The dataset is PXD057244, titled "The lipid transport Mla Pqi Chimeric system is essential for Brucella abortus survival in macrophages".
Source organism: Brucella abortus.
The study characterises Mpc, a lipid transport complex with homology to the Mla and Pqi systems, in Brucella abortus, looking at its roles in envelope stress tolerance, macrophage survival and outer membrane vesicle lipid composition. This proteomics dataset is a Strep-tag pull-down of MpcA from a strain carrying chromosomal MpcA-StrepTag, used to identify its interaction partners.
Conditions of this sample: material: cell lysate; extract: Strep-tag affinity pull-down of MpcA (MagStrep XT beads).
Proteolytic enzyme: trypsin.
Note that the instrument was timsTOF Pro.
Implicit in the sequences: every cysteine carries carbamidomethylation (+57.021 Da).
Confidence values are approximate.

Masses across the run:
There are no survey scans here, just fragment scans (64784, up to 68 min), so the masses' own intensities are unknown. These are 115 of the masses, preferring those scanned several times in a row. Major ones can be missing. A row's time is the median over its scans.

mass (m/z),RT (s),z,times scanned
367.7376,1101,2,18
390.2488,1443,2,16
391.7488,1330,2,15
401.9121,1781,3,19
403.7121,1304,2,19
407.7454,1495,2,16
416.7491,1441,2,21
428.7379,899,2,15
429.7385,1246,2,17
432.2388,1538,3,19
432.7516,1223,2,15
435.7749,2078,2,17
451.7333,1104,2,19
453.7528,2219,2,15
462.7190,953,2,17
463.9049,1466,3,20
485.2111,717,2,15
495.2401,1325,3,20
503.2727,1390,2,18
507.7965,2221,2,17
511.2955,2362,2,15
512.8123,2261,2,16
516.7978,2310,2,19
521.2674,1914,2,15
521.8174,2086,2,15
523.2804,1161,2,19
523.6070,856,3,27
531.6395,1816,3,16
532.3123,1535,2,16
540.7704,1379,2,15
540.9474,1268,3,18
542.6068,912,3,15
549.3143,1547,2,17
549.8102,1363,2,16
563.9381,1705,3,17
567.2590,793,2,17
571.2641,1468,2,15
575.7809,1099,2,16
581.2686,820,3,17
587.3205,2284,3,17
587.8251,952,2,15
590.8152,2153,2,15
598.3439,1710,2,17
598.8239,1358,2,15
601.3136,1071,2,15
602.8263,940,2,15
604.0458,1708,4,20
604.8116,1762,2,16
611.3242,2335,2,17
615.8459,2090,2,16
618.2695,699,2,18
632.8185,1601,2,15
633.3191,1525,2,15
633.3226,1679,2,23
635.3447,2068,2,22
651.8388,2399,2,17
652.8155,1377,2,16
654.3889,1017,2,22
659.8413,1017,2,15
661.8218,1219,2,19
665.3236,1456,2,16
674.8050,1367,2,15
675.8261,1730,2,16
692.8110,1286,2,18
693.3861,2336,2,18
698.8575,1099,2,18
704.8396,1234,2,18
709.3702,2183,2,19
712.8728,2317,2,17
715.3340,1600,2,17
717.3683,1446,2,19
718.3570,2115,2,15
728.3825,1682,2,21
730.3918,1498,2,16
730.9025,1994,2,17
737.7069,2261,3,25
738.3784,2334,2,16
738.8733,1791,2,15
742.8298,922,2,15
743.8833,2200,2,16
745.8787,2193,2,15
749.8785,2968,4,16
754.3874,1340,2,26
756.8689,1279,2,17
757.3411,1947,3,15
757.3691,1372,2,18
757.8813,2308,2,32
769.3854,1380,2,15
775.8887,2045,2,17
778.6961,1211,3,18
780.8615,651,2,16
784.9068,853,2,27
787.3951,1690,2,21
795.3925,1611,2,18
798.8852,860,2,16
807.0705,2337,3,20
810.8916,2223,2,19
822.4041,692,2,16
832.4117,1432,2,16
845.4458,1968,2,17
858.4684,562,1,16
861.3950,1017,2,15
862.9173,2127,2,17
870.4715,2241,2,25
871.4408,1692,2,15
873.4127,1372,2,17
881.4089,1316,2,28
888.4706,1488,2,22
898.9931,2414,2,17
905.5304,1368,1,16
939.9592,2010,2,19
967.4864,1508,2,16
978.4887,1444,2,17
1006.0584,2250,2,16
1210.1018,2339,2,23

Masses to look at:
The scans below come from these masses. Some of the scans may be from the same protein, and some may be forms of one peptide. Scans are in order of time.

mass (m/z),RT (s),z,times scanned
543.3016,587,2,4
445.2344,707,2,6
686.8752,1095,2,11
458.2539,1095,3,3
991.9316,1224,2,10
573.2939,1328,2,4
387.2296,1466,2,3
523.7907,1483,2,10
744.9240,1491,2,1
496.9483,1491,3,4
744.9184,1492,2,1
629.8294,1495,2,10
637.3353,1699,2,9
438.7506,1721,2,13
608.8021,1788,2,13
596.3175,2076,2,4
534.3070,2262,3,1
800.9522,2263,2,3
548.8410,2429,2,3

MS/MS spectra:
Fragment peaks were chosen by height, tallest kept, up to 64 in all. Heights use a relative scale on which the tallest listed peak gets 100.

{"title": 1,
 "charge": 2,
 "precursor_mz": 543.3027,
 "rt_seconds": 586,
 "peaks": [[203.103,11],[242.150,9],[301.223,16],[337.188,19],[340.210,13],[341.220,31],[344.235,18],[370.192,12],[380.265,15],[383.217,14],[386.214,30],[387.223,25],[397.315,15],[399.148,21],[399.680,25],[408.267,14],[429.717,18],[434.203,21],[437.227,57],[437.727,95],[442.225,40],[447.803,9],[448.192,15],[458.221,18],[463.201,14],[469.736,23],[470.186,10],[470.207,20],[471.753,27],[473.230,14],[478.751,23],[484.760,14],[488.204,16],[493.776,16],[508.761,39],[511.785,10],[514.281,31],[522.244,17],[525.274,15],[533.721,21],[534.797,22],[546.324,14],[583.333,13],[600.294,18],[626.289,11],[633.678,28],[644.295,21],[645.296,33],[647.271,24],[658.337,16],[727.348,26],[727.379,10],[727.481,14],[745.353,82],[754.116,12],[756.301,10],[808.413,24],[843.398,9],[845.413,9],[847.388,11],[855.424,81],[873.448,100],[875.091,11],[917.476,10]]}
Best match: VLKTEEPGGR, near certain, 99%
Annotated peaks:
ion	m/z
y4+	386.214
y8++	437.227
y9-H2O++	484.760
y9++	493.776
prec-NH3++	534.797
y6-H2O+	626.289
y6+	644.295
y7-H2O+	727.348
y7+	745.353
y8-H2O+	855.424
y8+	873.448

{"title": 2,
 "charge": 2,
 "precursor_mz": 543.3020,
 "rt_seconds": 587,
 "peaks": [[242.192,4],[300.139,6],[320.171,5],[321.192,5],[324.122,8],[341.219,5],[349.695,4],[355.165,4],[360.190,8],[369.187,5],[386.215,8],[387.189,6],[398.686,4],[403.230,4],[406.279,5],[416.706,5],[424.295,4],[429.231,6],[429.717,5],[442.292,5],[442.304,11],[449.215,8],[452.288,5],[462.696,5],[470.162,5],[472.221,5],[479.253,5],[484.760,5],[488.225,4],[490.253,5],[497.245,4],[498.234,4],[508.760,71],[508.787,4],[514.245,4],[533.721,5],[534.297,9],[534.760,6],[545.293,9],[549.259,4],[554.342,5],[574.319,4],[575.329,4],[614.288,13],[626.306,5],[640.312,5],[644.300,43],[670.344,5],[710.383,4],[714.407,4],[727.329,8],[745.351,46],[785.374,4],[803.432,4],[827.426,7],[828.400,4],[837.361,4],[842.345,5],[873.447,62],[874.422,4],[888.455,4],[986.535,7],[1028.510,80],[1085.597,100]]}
The same precursor as scan 1 and at about the same time. The peaks in common include that scan's y4+, y6+, y7+ and y8+.
Best match: VLKTEEPGGR, near certain, 99%
Annotated peaks:
ion	m/z
y4-NH3+	369.187
y4+	386.215
b4-H2O+	424.295
b4+	442.304
y9-H2O++	484.760
y5-H2O+	497.245
y5-NH3+	498.234
prec-H2O++	534.297
y6+	644.300
y7-H2O+	727.329
y7+	745.351
y8+	873.447
y9+	986.535
prec+	1085.597

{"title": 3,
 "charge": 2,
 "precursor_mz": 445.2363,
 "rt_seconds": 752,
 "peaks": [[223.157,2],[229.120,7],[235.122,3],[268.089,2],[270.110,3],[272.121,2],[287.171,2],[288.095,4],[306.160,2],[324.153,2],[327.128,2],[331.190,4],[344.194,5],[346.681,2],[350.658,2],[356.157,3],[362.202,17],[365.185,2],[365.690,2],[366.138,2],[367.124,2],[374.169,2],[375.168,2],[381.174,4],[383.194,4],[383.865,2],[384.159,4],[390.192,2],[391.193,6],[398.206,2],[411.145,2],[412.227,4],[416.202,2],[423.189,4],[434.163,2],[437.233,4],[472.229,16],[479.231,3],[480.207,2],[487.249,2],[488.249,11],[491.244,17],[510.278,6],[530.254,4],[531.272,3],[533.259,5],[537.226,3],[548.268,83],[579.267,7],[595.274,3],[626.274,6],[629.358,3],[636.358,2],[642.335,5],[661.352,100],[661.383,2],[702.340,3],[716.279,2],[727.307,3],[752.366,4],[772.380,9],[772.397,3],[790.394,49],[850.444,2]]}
Best match: VELGEGSAK, near certain, 99%
Annotated peaks:
ion	m/z
b2+	229.120
y3-H2O+	287.171
y4-H2O+	344.194
y4+	362.202
y5+	491.244
y6-H2O+	530.254
y6+	548.268
y7+	661.352
y8-H2O+	772.380
y8+	790.394

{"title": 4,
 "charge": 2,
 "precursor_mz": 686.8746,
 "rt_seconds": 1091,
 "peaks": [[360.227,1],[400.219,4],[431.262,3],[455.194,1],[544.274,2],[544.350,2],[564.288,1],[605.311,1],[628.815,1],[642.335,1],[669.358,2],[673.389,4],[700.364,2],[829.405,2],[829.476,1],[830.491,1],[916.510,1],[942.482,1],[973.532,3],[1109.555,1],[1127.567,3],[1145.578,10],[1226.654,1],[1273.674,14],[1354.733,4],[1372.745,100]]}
Best match: VKGDGSGVELANVK, near certain, 99%
Annotated peaks:
ion	m/z
y3+	360.227
b4+	400.219
y4+	431.262
b6+	544.274
y5+	544.350
b12++	564.288
b13-NH3++	605.311
y6+	673.389
b8+	700.364
b9+	829.405
y8+	829.476
y9+	916.510
b10+	942.482
y10+	973.532
b12-H2O+	1109.555
b12+	1127.567
y12+	1145.578
y13+	1273.674
prec+	1372.745

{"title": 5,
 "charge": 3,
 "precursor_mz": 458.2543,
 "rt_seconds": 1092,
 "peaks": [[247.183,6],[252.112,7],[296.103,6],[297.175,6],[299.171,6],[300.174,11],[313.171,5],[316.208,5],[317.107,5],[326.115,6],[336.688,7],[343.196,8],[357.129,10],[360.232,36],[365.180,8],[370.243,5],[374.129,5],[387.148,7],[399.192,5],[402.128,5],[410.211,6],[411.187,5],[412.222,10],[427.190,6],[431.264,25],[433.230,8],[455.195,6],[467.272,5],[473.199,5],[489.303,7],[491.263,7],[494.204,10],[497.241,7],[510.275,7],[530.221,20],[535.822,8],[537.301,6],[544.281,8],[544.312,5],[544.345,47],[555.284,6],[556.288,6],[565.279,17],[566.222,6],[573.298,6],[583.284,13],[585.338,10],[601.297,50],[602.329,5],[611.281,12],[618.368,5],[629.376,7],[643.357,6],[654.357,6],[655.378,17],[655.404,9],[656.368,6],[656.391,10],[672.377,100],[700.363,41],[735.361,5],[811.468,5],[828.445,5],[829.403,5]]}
Same neutral mass as scan 4, at another charge and at about the same time. The peaks in common include that scan's b6+, b8+, b9+, y3+, y4+ and y5+.
Best match: VKGDGSGVELANVK, very likely, 90%
Annotated peaks:
ion	m/z
internal-LAN	299.171
y3-NH3+	343.196
y3+	360.232
y4+	431.264
b6+	544.281
y5+	544.345
b12-H2O++	555.284
y12++	573.298
b7-H2O+	583.284
b7+	601.297
y6-H2O+	655.378
y6-NH3+	656.368
b8+	700.363
y8-H2O+	811.468
b9+	829.403

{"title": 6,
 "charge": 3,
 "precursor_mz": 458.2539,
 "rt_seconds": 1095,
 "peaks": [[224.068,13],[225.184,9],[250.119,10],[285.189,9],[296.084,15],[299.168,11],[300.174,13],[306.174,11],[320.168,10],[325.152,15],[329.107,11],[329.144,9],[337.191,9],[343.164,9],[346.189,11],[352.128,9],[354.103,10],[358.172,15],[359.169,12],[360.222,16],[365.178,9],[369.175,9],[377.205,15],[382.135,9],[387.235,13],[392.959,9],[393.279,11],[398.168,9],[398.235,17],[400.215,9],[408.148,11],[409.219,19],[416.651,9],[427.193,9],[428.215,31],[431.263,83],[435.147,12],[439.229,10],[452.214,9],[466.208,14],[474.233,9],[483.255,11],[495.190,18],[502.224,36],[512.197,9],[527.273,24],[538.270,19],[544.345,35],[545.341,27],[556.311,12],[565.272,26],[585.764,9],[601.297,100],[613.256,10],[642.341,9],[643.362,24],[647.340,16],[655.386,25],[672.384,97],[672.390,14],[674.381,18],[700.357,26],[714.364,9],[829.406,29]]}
The same precursor as scan 5 and at about the same time. Shared peaks include scan 5's b7+, b8+, b9+, y3+, y4+ and y5+.
Best match: VKGDGSGVELANVK, near certain, 99%
Annotated peaks:
ion	m/z
b3+	285.189
internal-LAN	299.168
y6++	337.191
internal-KGDG	358.172
y3+	360.222
internal-LANV	398.235
b4+	400.215
internal-ELAN	428.215
y4+	431.263
b5-H2O+	439.229
y5+	544.345
b7+	601.297
y6-H2O+	655.386
b8+	700.357
b9+	829.406

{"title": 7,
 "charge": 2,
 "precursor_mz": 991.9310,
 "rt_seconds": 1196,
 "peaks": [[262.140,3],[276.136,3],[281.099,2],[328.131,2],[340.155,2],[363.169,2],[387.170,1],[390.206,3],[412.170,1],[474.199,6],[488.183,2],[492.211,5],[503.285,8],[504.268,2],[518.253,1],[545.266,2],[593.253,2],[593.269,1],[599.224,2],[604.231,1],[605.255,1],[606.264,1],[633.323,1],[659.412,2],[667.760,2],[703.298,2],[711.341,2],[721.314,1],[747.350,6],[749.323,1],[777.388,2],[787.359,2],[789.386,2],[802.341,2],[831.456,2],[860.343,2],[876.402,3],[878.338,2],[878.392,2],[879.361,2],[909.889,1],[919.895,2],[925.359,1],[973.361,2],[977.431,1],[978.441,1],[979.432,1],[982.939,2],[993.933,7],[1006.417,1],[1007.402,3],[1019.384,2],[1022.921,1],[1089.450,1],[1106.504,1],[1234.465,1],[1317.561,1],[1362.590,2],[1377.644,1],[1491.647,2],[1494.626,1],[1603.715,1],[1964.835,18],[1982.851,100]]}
Best match: unassigned

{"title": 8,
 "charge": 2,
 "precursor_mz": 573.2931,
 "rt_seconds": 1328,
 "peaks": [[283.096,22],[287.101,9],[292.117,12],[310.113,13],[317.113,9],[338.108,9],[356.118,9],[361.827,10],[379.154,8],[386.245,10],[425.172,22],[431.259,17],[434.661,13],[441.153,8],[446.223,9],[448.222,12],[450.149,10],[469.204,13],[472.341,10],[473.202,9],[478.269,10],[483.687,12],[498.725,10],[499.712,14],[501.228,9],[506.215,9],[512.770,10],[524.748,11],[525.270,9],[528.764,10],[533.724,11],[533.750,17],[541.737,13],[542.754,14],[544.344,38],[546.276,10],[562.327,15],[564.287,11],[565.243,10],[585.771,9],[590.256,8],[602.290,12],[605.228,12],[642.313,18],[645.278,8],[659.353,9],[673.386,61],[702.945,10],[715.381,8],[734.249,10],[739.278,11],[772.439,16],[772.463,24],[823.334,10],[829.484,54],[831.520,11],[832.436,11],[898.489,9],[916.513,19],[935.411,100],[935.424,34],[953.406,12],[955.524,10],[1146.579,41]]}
Against scan 4, the neutral mass is about 227.16 Da lighter. Recurring here: scan 4's y4+, y5+, y6+, y8+ and y9+. Shifted by that mass: that scan's b6+ to 317.113 (b4+ here), b8+ to 473.202 (b6+ here).
Best match: GDGSGVELANVK, near certain, 99%
Annotated peaks:
ion	m/z
b4+	317.113
b5-H2O+	356.118
y4+	431.259
b6+	473.202
y10-H2O++	478.269
y5+	544.344
prec-H2O++	564.287
y6+	673.386
y7+	772.463
y8+	829.484
y9-H2O+	898.489
y9+	916.513
y10-H2O+	955.524

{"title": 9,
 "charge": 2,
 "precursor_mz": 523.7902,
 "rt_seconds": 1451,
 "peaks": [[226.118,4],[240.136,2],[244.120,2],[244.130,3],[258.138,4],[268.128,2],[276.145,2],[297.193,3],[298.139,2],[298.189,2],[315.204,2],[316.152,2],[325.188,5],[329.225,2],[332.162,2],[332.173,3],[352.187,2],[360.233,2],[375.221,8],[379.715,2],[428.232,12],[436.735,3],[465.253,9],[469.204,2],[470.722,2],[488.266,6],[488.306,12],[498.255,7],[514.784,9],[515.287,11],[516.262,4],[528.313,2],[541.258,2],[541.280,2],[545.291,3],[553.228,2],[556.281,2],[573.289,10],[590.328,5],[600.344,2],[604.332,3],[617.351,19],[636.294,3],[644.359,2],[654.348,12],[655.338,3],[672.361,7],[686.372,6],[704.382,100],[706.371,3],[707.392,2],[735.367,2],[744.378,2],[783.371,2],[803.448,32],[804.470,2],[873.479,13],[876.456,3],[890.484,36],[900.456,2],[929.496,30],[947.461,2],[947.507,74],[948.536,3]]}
Best match: VGSVSELVEK, near certain, 99%
Annotated peaks:
ion	m/z
b3-H2O+	226.118
b3+	244.130
internal-VSE-H2O	298.139
internal-VSE	316.152
b4-H2O+	325.188
y3+	375.221
y8-H2O++	436.735
y9-H2O++	465.253
y4+	488.306
prec-H2O++	514.784
prec-NH3++	515.287
b6-H2O+	541.258
y5+	617.351
a7+	644.359
b7-H2O+	654.348
b7+	672.361
y6-H2O+	686.372
y6+	704.382
y7+	803.448
y8+	890.484
b9+	900.456
y9-H2O+	929.496
y9+	947.507

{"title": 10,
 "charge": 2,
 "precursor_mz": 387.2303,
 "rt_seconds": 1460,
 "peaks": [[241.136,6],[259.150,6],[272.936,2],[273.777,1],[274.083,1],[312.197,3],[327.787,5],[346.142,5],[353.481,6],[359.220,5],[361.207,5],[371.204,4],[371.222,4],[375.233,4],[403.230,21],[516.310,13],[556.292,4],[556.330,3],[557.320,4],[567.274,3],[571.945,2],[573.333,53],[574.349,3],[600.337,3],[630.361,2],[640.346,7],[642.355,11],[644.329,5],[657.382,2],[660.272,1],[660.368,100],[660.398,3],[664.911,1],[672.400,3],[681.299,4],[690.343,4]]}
Best match: LSGLLDR, near certain, 98%
Annotated peaks:
ion	m/z
b4+	371.222
y3+	403.230
y4+	516.310
y5+	573.333
y6-H2O+	642.355
y6+	660.368

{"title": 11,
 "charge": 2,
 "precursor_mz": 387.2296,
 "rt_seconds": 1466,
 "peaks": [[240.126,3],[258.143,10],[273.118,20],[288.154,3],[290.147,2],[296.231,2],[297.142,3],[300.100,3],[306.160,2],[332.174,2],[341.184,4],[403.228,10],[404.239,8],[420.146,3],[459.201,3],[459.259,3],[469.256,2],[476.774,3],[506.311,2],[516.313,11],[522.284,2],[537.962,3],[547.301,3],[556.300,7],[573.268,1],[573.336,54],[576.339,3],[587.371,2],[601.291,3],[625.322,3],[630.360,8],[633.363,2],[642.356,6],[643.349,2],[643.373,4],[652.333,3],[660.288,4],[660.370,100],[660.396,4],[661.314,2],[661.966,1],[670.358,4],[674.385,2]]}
The same precursor as scan 10 and at about the same time. Shared peaks include that scan's y3+, y4+, y5+ and y6+.
Best match: LSGLLDR, near certain, 99%
Annotated peaks:
ion	m/z
b3+	258.143
y2-NH3+	273.118
y2+	290.147
y3+	403.228
y4+	516.313
y5-NH3+	556.300
y5+	573.336
y6-H2O+	642.356
y6-NH3+	643.349
y6+	660.370

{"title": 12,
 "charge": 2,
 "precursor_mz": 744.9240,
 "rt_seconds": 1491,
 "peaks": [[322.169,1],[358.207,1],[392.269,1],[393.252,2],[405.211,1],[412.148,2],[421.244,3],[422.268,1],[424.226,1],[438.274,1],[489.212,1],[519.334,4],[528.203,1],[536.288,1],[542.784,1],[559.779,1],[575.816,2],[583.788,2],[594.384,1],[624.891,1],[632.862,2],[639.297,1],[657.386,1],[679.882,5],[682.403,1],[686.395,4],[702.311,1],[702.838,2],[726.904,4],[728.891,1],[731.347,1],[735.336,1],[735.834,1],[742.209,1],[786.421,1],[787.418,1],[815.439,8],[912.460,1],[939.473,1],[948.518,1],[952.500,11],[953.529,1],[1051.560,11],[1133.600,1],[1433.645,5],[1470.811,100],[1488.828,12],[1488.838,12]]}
Best match: QPLVVHENANVLR, very likely, 90%
Annotated peaks:
ion	m/z
b4-NH3+	421.244
b4+	438.274
b5-H2O+	519.334
b10-H2O++	542.784
y10++	575.816
y6+	686.395
b7-NH3+	786.421
y7+	815.439
y8+	952.500
y9+	1051.560
y10-NH3+	1133.600
prec+	1488.828

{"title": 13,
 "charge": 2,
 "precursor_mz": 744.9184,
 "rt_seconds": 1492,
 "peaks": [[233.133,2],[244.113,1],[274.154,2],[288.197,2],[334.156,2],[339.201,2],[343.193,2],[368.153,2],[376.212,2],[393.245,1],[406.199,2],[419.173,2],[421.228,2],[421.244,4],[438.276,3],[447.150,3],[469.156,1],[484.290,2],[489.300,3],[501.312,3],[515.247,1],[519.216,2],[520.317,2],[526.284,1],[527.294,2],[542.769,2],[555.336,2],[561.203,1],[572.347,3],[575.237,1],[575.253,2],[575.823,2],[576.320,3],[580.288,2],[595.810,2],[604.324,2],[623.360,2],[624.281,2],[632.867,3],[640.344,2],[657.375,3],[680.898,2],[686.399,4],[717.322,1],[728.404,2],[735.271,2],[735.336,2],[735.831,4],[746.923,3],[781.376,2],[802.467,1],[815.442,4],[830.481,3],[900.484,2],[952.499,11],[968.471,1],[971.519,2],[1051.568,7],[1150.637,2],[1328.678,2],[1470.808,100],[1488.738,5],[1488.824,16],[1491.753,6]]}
The same precursor as scan 12 and at about the same time. Shared peaks include scan 12's b4+, y6+, y7+, y8+, y9+ and y10++.
Best match: QPLVVHENANVLR, near certain, 99%
Annotated peaks:
ion	m/z
b3+	339.201
b4-NH3+	421.244
b4+	438.276
y4-NH3+	484.290
y4+	501.312
b5-NH3+	520.317
y9++	526.284
y5+	572.347
y10++	575.823
y11-H2O++	623.360
b6-NH3+	657.375
y12++	680.898
y6+	686.399
y7+	815.442
y8+	952.499
y9+	1051.568
y10+	1150.637

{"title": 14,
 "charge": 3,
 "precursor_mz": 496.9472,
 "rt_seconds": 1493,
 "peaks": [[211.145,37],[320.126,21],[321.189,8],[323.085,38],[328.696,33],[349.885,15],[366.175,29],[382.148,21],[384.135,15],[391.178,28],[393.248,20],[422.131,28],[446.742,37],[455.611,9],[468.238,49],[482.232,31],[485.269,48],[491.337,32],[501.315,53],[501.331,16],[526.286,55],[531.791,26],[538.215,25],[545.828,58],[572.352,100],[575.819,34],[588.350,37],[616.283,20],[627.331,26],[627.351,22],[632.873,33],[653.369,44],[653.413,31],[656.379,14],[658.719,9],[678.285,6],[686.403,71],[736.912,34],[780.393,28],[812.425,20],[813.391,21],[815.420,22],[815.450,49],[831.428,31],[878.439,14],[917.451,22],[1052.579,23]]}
The same neutral mass as scan 13, at another charge and at about the same time. The peaks in common include scan 13's y4+, y5+, y6+, y9++ and y10++.
Best match: QPLVVHENANVLR, near certain, 99%
Annotated peaks:
ion	m/z
b3-H2O+	321.189
b6-H2O++	328.696
internal-VHE	366.175
y8-NH3++	468.238
y4+	501.315
y9++	526.286
y5+	572.352
y10++	575.819
y6+	686.403

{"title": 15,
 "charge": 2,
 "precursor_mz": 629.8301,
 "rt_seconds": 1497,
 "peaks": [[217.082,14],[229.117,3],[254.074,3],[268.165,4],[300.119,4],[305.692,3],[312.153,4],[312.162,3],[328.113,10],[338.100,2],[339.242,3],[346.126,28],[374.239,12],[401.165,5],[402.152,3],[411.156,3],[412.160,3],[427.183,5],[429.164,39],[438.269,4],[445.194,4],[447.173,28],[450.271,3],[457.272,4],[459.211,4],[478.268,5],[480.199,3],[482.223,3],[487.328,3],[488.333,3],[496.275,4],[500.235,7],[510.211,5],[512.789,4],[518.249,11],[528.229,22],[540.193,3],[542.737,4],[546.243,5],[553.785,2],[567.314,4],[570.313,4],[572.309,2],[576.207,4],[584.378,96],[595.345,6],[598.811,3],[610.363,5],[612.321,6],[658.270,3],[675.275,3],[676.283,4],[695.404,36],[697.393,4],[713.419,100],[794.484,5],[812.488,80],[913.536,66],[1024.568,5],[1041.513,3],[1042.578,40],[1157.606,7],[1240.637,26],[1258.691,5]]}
Best match: TDETVEPLGVAK, near certain, 99%
Annotated peaks:
ion	m/z
b2+	217.082
internal-VE	229.117
internal-PLG	268.165
b3-H2O+	328.113
b3+	346.126
y4+	374.239
b4-H2O+	429.164
internal-PLGVA	438.269
internal-DETV	445.194
b4+	447.173
y9++	457.272
internal-ETVE	459.211
y5+	487.328
y10-H2O++	512.789
a5+	518.249
b5-H2O+	528.229
b5+	546.243
y6+	584.378
y7-H2O+	695.404
y7+	713.419
y8-H2O+	794.484
y8+	812.488
y9+	913.536
y10-H2O+	1024.568
b10+	1041.513
y10+	1042.578
y11+	1157.606

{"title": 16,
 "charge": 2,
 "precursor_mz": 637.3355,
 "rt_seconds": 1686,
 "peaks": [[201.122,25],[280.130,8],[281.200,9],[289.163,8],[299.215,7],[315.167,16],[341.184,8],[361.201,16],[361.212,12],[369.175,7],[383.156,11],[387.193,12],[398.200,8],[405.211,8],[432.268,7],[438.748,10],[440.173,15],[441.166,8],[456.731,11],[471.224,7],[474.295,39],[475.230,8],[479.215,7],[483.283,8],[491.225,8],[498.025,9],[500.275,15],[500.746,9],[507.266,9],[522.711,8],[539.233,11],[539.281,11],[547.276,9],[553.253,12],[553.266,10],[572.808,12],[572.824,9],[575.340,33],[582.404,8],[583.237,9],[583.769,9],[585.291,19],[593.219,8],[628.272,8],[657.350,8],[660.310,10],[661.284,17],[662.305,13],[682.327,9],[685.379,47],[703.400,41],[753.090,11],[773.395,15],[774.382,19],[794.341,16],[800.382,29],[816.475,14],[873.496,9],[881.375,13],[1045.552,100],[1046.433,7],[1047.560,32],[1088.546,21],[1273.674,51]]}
Best match: EVDGGLQTIDVK, near certain, 99%
Annotated peaks:
ion	m/z
a2+	201.122
y3+	361.212
b4-H2O+	383.156
b5-H2O+	440.173
y4+	474.295
b6-H2O+	553.266
y11++	572.808
y5+	575.340
y6-H2O+	685.379
y6+	703.400
b8+	800.382
y7+	816.475
y8+	873.496
y10+	1045.552

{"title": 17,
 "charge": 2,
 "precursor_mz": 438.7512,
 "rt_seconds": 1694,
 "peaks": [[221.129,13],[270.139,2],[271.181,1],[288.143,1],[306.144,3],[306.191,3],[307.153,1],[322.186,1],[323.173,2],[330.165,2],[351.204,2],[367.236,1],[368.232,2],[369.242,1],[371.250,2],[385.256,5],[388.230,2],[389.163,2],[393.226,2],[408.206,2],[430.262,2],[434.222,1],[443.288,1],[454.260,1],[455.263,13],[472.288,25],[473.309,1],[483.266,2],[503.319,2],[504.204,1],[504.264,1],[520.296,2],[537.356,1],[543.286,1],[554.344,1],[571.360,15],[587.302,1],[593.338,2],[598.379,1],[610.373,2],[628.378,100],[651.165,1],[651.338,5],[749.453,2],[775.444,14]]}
Best match: not identified

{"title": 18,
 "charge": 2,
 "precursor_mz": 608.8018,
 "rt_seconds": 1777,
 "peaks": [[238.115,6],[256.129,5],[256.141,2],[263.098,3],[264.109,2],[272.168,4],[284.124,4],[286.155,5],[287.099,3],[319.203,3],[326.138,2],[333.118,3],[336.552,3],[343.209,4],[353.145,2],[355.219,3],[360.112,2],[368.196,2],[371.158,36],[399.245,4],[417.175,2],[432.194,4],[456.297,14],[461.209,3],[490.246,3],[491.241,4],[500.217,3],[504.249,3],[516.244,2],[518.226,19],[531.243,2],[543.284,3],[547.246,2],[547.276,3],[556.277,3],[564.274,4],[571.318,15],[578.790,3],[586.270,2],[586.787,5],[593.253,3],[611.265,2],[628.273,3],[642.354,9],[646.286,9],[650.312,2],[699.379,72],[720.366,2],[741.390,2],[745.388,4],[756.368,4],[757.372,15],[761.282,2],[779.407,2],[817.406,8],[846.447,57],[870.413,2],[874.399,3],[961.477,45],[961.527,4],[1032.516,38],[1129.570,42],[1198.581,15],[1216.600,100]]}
Best match: SPADFGADIAPR, near certain, 99%
Annotated peaks:
ion	m/z
b3-H2O+	238.115
b3+	256.129
y2+	272.168
internal-PAD	284.124
y3+	343.209
b4-H2O+	353.145
b4+	371.158
y4+	456.297
b5-H2O+	500.217
b5+	518.226
y11-H2O++	556.277
y5+	571.318
b7-H2O+	628.273
y6+	642.354
b7+	646.286
y7+	699.379
y8+	846.447
b9+	874.399
y9+	961.477
y10+	1032.516
y11+	1129.570
prec+	1216.600

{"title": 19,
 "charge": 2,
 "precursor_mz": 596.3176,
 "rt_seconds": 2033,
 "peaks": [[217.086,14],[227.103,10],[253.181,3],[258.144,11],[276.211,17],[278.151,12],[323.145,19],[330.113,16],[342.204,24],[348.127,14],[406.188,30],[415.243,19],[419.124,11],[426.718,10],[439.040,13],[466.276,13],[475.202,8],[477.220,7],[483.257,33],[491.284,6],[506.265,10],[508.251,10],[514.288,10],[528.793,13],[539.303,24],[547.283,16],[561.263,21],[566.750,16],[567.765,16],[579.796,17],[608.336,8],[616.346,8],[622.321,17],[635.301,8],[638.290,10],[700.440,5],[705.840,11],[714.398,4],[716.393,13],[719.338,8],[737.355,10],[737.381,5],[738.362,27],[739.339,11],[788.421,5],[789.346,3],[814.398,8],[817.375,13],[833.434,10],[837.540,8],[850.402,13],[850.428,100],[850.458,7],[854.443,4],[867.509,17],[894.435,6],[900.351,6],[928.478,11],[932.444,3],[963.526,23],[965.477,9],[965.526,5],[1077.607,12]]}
Best match: DLLLDMTDKK, near certain, 99%
Annotated peaks:
ion	m/z
b3+	342.204
y4+	491.284
y5+	622.321
y6-H2O+	719.338
y6+	737.355
y7+	850.428
y8+	963.526

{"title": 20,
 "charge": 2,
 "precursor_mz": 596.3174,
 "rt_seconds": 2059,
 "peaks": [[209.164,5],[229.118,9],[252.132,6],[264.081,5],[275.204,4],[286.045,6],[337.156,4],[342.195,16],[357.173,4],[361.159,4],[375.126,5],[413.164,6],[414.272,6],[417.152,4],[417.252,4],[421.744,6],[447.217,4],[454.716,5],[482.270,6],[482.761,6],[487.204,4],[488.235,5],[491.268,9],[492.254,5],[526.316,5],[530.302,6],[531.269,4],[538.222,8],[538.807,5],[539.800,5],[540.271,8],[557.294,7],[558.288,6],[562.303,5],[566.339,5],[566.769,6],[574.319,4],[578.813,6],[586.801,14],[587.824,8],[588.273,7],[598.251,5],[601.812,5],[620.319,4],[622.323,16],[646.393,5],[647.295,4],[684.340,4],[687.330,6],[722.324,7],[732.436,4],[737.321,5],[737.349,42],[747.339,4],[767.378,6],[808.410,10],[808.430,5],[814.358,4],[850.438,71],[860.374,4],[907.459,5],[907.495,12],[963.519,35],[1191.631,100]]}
The same precursor as scan 19 and at about the same time. The peaks in common include scan 19's y5+, y6+, y7+ and y8+.
Best match: DLLLDMTDKK, near certain, 99%
Annotated peaks:
ion	m/z
b2+	229.118
y2+	275.204
y8++	482.270
y9++	538.807
y5+	622.323
y6+	737.349
y7+	850.438
y8+	963.519
prec+	1191.631

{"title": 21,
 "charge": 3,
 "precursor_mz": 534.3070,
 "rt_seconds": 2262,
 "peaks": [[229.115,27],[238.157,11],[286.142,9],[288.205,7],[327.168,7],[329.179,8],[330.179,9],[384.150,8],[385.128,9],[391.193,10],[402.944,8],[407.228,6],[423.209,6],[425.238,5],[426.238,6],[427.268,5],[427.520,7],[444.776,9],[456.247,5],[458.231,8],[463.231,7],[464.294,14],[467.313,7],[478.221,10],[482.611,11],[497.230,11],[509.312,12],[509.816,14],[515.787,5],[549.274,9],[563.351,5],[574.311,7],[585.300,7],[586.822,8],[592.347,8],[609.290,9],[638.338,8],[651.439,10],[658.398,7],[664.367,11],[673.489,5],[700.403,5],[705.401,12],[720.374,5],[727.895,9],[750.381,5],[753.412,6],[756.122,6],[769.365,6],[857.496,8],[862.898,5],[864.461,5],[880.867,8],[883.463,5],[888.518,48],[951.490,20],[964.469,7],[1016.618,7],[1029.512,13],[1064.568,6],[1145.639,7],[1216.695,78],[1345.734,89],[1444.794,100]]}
Best match: GVVEAEKPDLVFLGK, near certain, 99%
Annotated peaks:
ion	m/z
b3-H2O+	238.157
internal-AEK	329.179
internal-PDLV	425.238
internal-AEKP	426.238
b5+	456.247
b9++	463.231
y4+	464.294
y5+	563.351
y12-H2O++	664.367
b14++	727.895
y8+	888.518
y9+	1016.618
y10+	1145.639
y11+	1216.695
y12+	1345.734
y13+	1444.794

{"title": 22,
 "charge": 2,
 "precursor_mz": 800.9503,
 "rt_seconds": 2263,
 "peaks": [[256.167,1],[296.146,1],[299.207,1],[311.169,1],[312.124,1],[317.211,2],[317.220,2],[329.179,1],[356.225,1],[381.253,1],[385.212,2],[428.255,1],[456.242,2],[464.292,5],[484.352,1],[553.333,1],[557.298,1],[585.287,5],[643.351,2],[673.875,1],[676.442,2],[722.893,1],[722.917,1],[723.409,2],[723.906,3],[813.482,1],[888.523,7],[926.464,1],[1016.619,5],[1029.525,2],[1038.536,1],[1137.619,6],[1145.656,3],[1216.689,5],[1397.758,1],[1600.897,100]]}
Same neutral mass as scan 21, in a different charge state and at about the same time. The peaks in common include scan 21's b5+, y4+, y8+, y9+, y10+ and y11+.
Best match: GVVEAEKPDLVFLGK, near certain, 99%
Annotated peaks:
ion	m/z
b3+	256.167
y3-H2O+	299.207
y3+	317.220
b4+	385.212
a5+	428.255
b5+	456.242
y4+	464.292
a6+	557.298
b6+	585.287
y6+	676.442
y13++	722.917
y8+	888.523
y9+	1016.619
b10+	1038.536
b11+	1137.619
y10+	1145.656
y11+	1216.689
b13+	1397.758
prec+	1600.897

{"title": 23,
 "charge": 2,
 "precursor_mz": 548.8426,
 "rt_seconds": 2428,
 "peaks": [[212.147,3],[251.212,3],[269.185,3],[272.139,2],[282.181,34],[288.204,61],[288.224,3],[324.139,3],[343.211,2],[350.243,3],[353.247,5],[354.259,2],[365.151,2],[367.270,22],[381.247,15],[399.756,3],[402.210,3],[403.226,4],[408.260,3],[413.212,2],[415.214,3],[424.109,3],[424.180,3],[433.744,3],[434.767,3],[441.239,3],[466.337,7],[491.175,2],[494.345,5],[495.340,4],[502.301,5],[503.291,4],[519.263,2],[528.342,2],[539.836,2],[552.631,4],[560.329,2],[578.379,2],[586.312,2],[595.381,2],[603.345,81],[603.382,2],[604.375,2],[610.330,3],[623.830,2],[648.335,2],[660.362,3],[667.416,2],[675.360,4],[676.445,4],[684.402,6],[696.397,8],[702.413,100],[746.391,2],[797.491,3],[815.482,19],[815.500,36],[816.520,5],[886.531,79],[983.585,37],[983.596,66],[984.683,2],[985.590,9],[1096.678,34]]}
Best match: LPAIVTVDLR, near certain, 99%
Annotated peaks:
ion	m/z
b3+	282.181
y2+	288.204
internal-PAIV	381.247
y3+	403.226
y7++	408.260
y8-H2O++	434.767
y4+	502.301
prec-H2O++	539.836
y5-NH3+	586.312
b6+	595.381
y5+	603.345
b7-H2O+	676.445
y6-H2O+	684.402
y6+	702.413
y7-H2O+	797.491
y7+	815.500
y8+	886.531
y9+	983.585
prec+	1096.678

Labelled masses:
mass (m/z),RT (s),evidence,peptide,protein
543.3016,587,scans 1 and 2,VLKTEEPGGR,etfB
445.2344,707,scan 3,VELGEGSAK,etfB
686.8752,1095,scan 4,VKGDGSGVELANVK,etfB
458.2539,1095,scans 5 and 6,VKGDGSGVELANVK,etfB
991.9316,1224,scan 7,unlabelled,-
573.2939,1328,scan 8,GDGSGVELANVK,etfB
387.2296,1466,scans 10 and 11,LSGLLDR,CBS domain protein (Q57CG9)
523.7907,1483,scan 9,VGSVSELVEK,etfB
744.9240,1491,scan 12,QPLVVHENANVLR,CBS domain protein (Q57CG9)
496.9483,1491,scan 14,QPLVVHENANVLR,CBS domain protein (Q57CG9)
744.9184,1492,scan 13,QPLVVHENANVLR,CBS domain protein (Q57CG9)
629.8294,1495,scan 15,TDETVEPLGVAK,etfB
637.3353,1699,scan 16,EVDGGLQTIDVK,etfB
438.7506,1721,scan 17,unlabelled,-
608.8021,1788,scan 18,SPADFGADIAPR,etfB
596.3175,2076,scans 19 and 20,DLLLDMTDKK,CBS domain protein (Q57CG9)
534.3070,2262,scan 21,GVVEAEKPDLVFLGK,etfB
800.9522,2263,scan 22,GVVEAEKPDLVFLGK,etfB
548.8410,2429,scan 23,LPAIVTVDLR,etfB

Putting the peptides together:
- Scans 1, 2, 3, 4, 5, 6, 8, 9, 15, 16, 18, 21, 22 and 23: 10 peptides of Electron transfer flavoprotein subunit beta (etfB, Q57AT3). These scans cover residues 19-32, 88-99, 103-117, 146-154, 158-179, 203-214, 217-226 and 232-241 of its 248 residues.
- Scans 10, 11, 12, 13, 14, 19 and 20: 3 peptides of CBS domain protein (BruAb1_1332, Q57CG9). These scans cover residues 357-366, 376-388 and 456-462 of its 522 residues.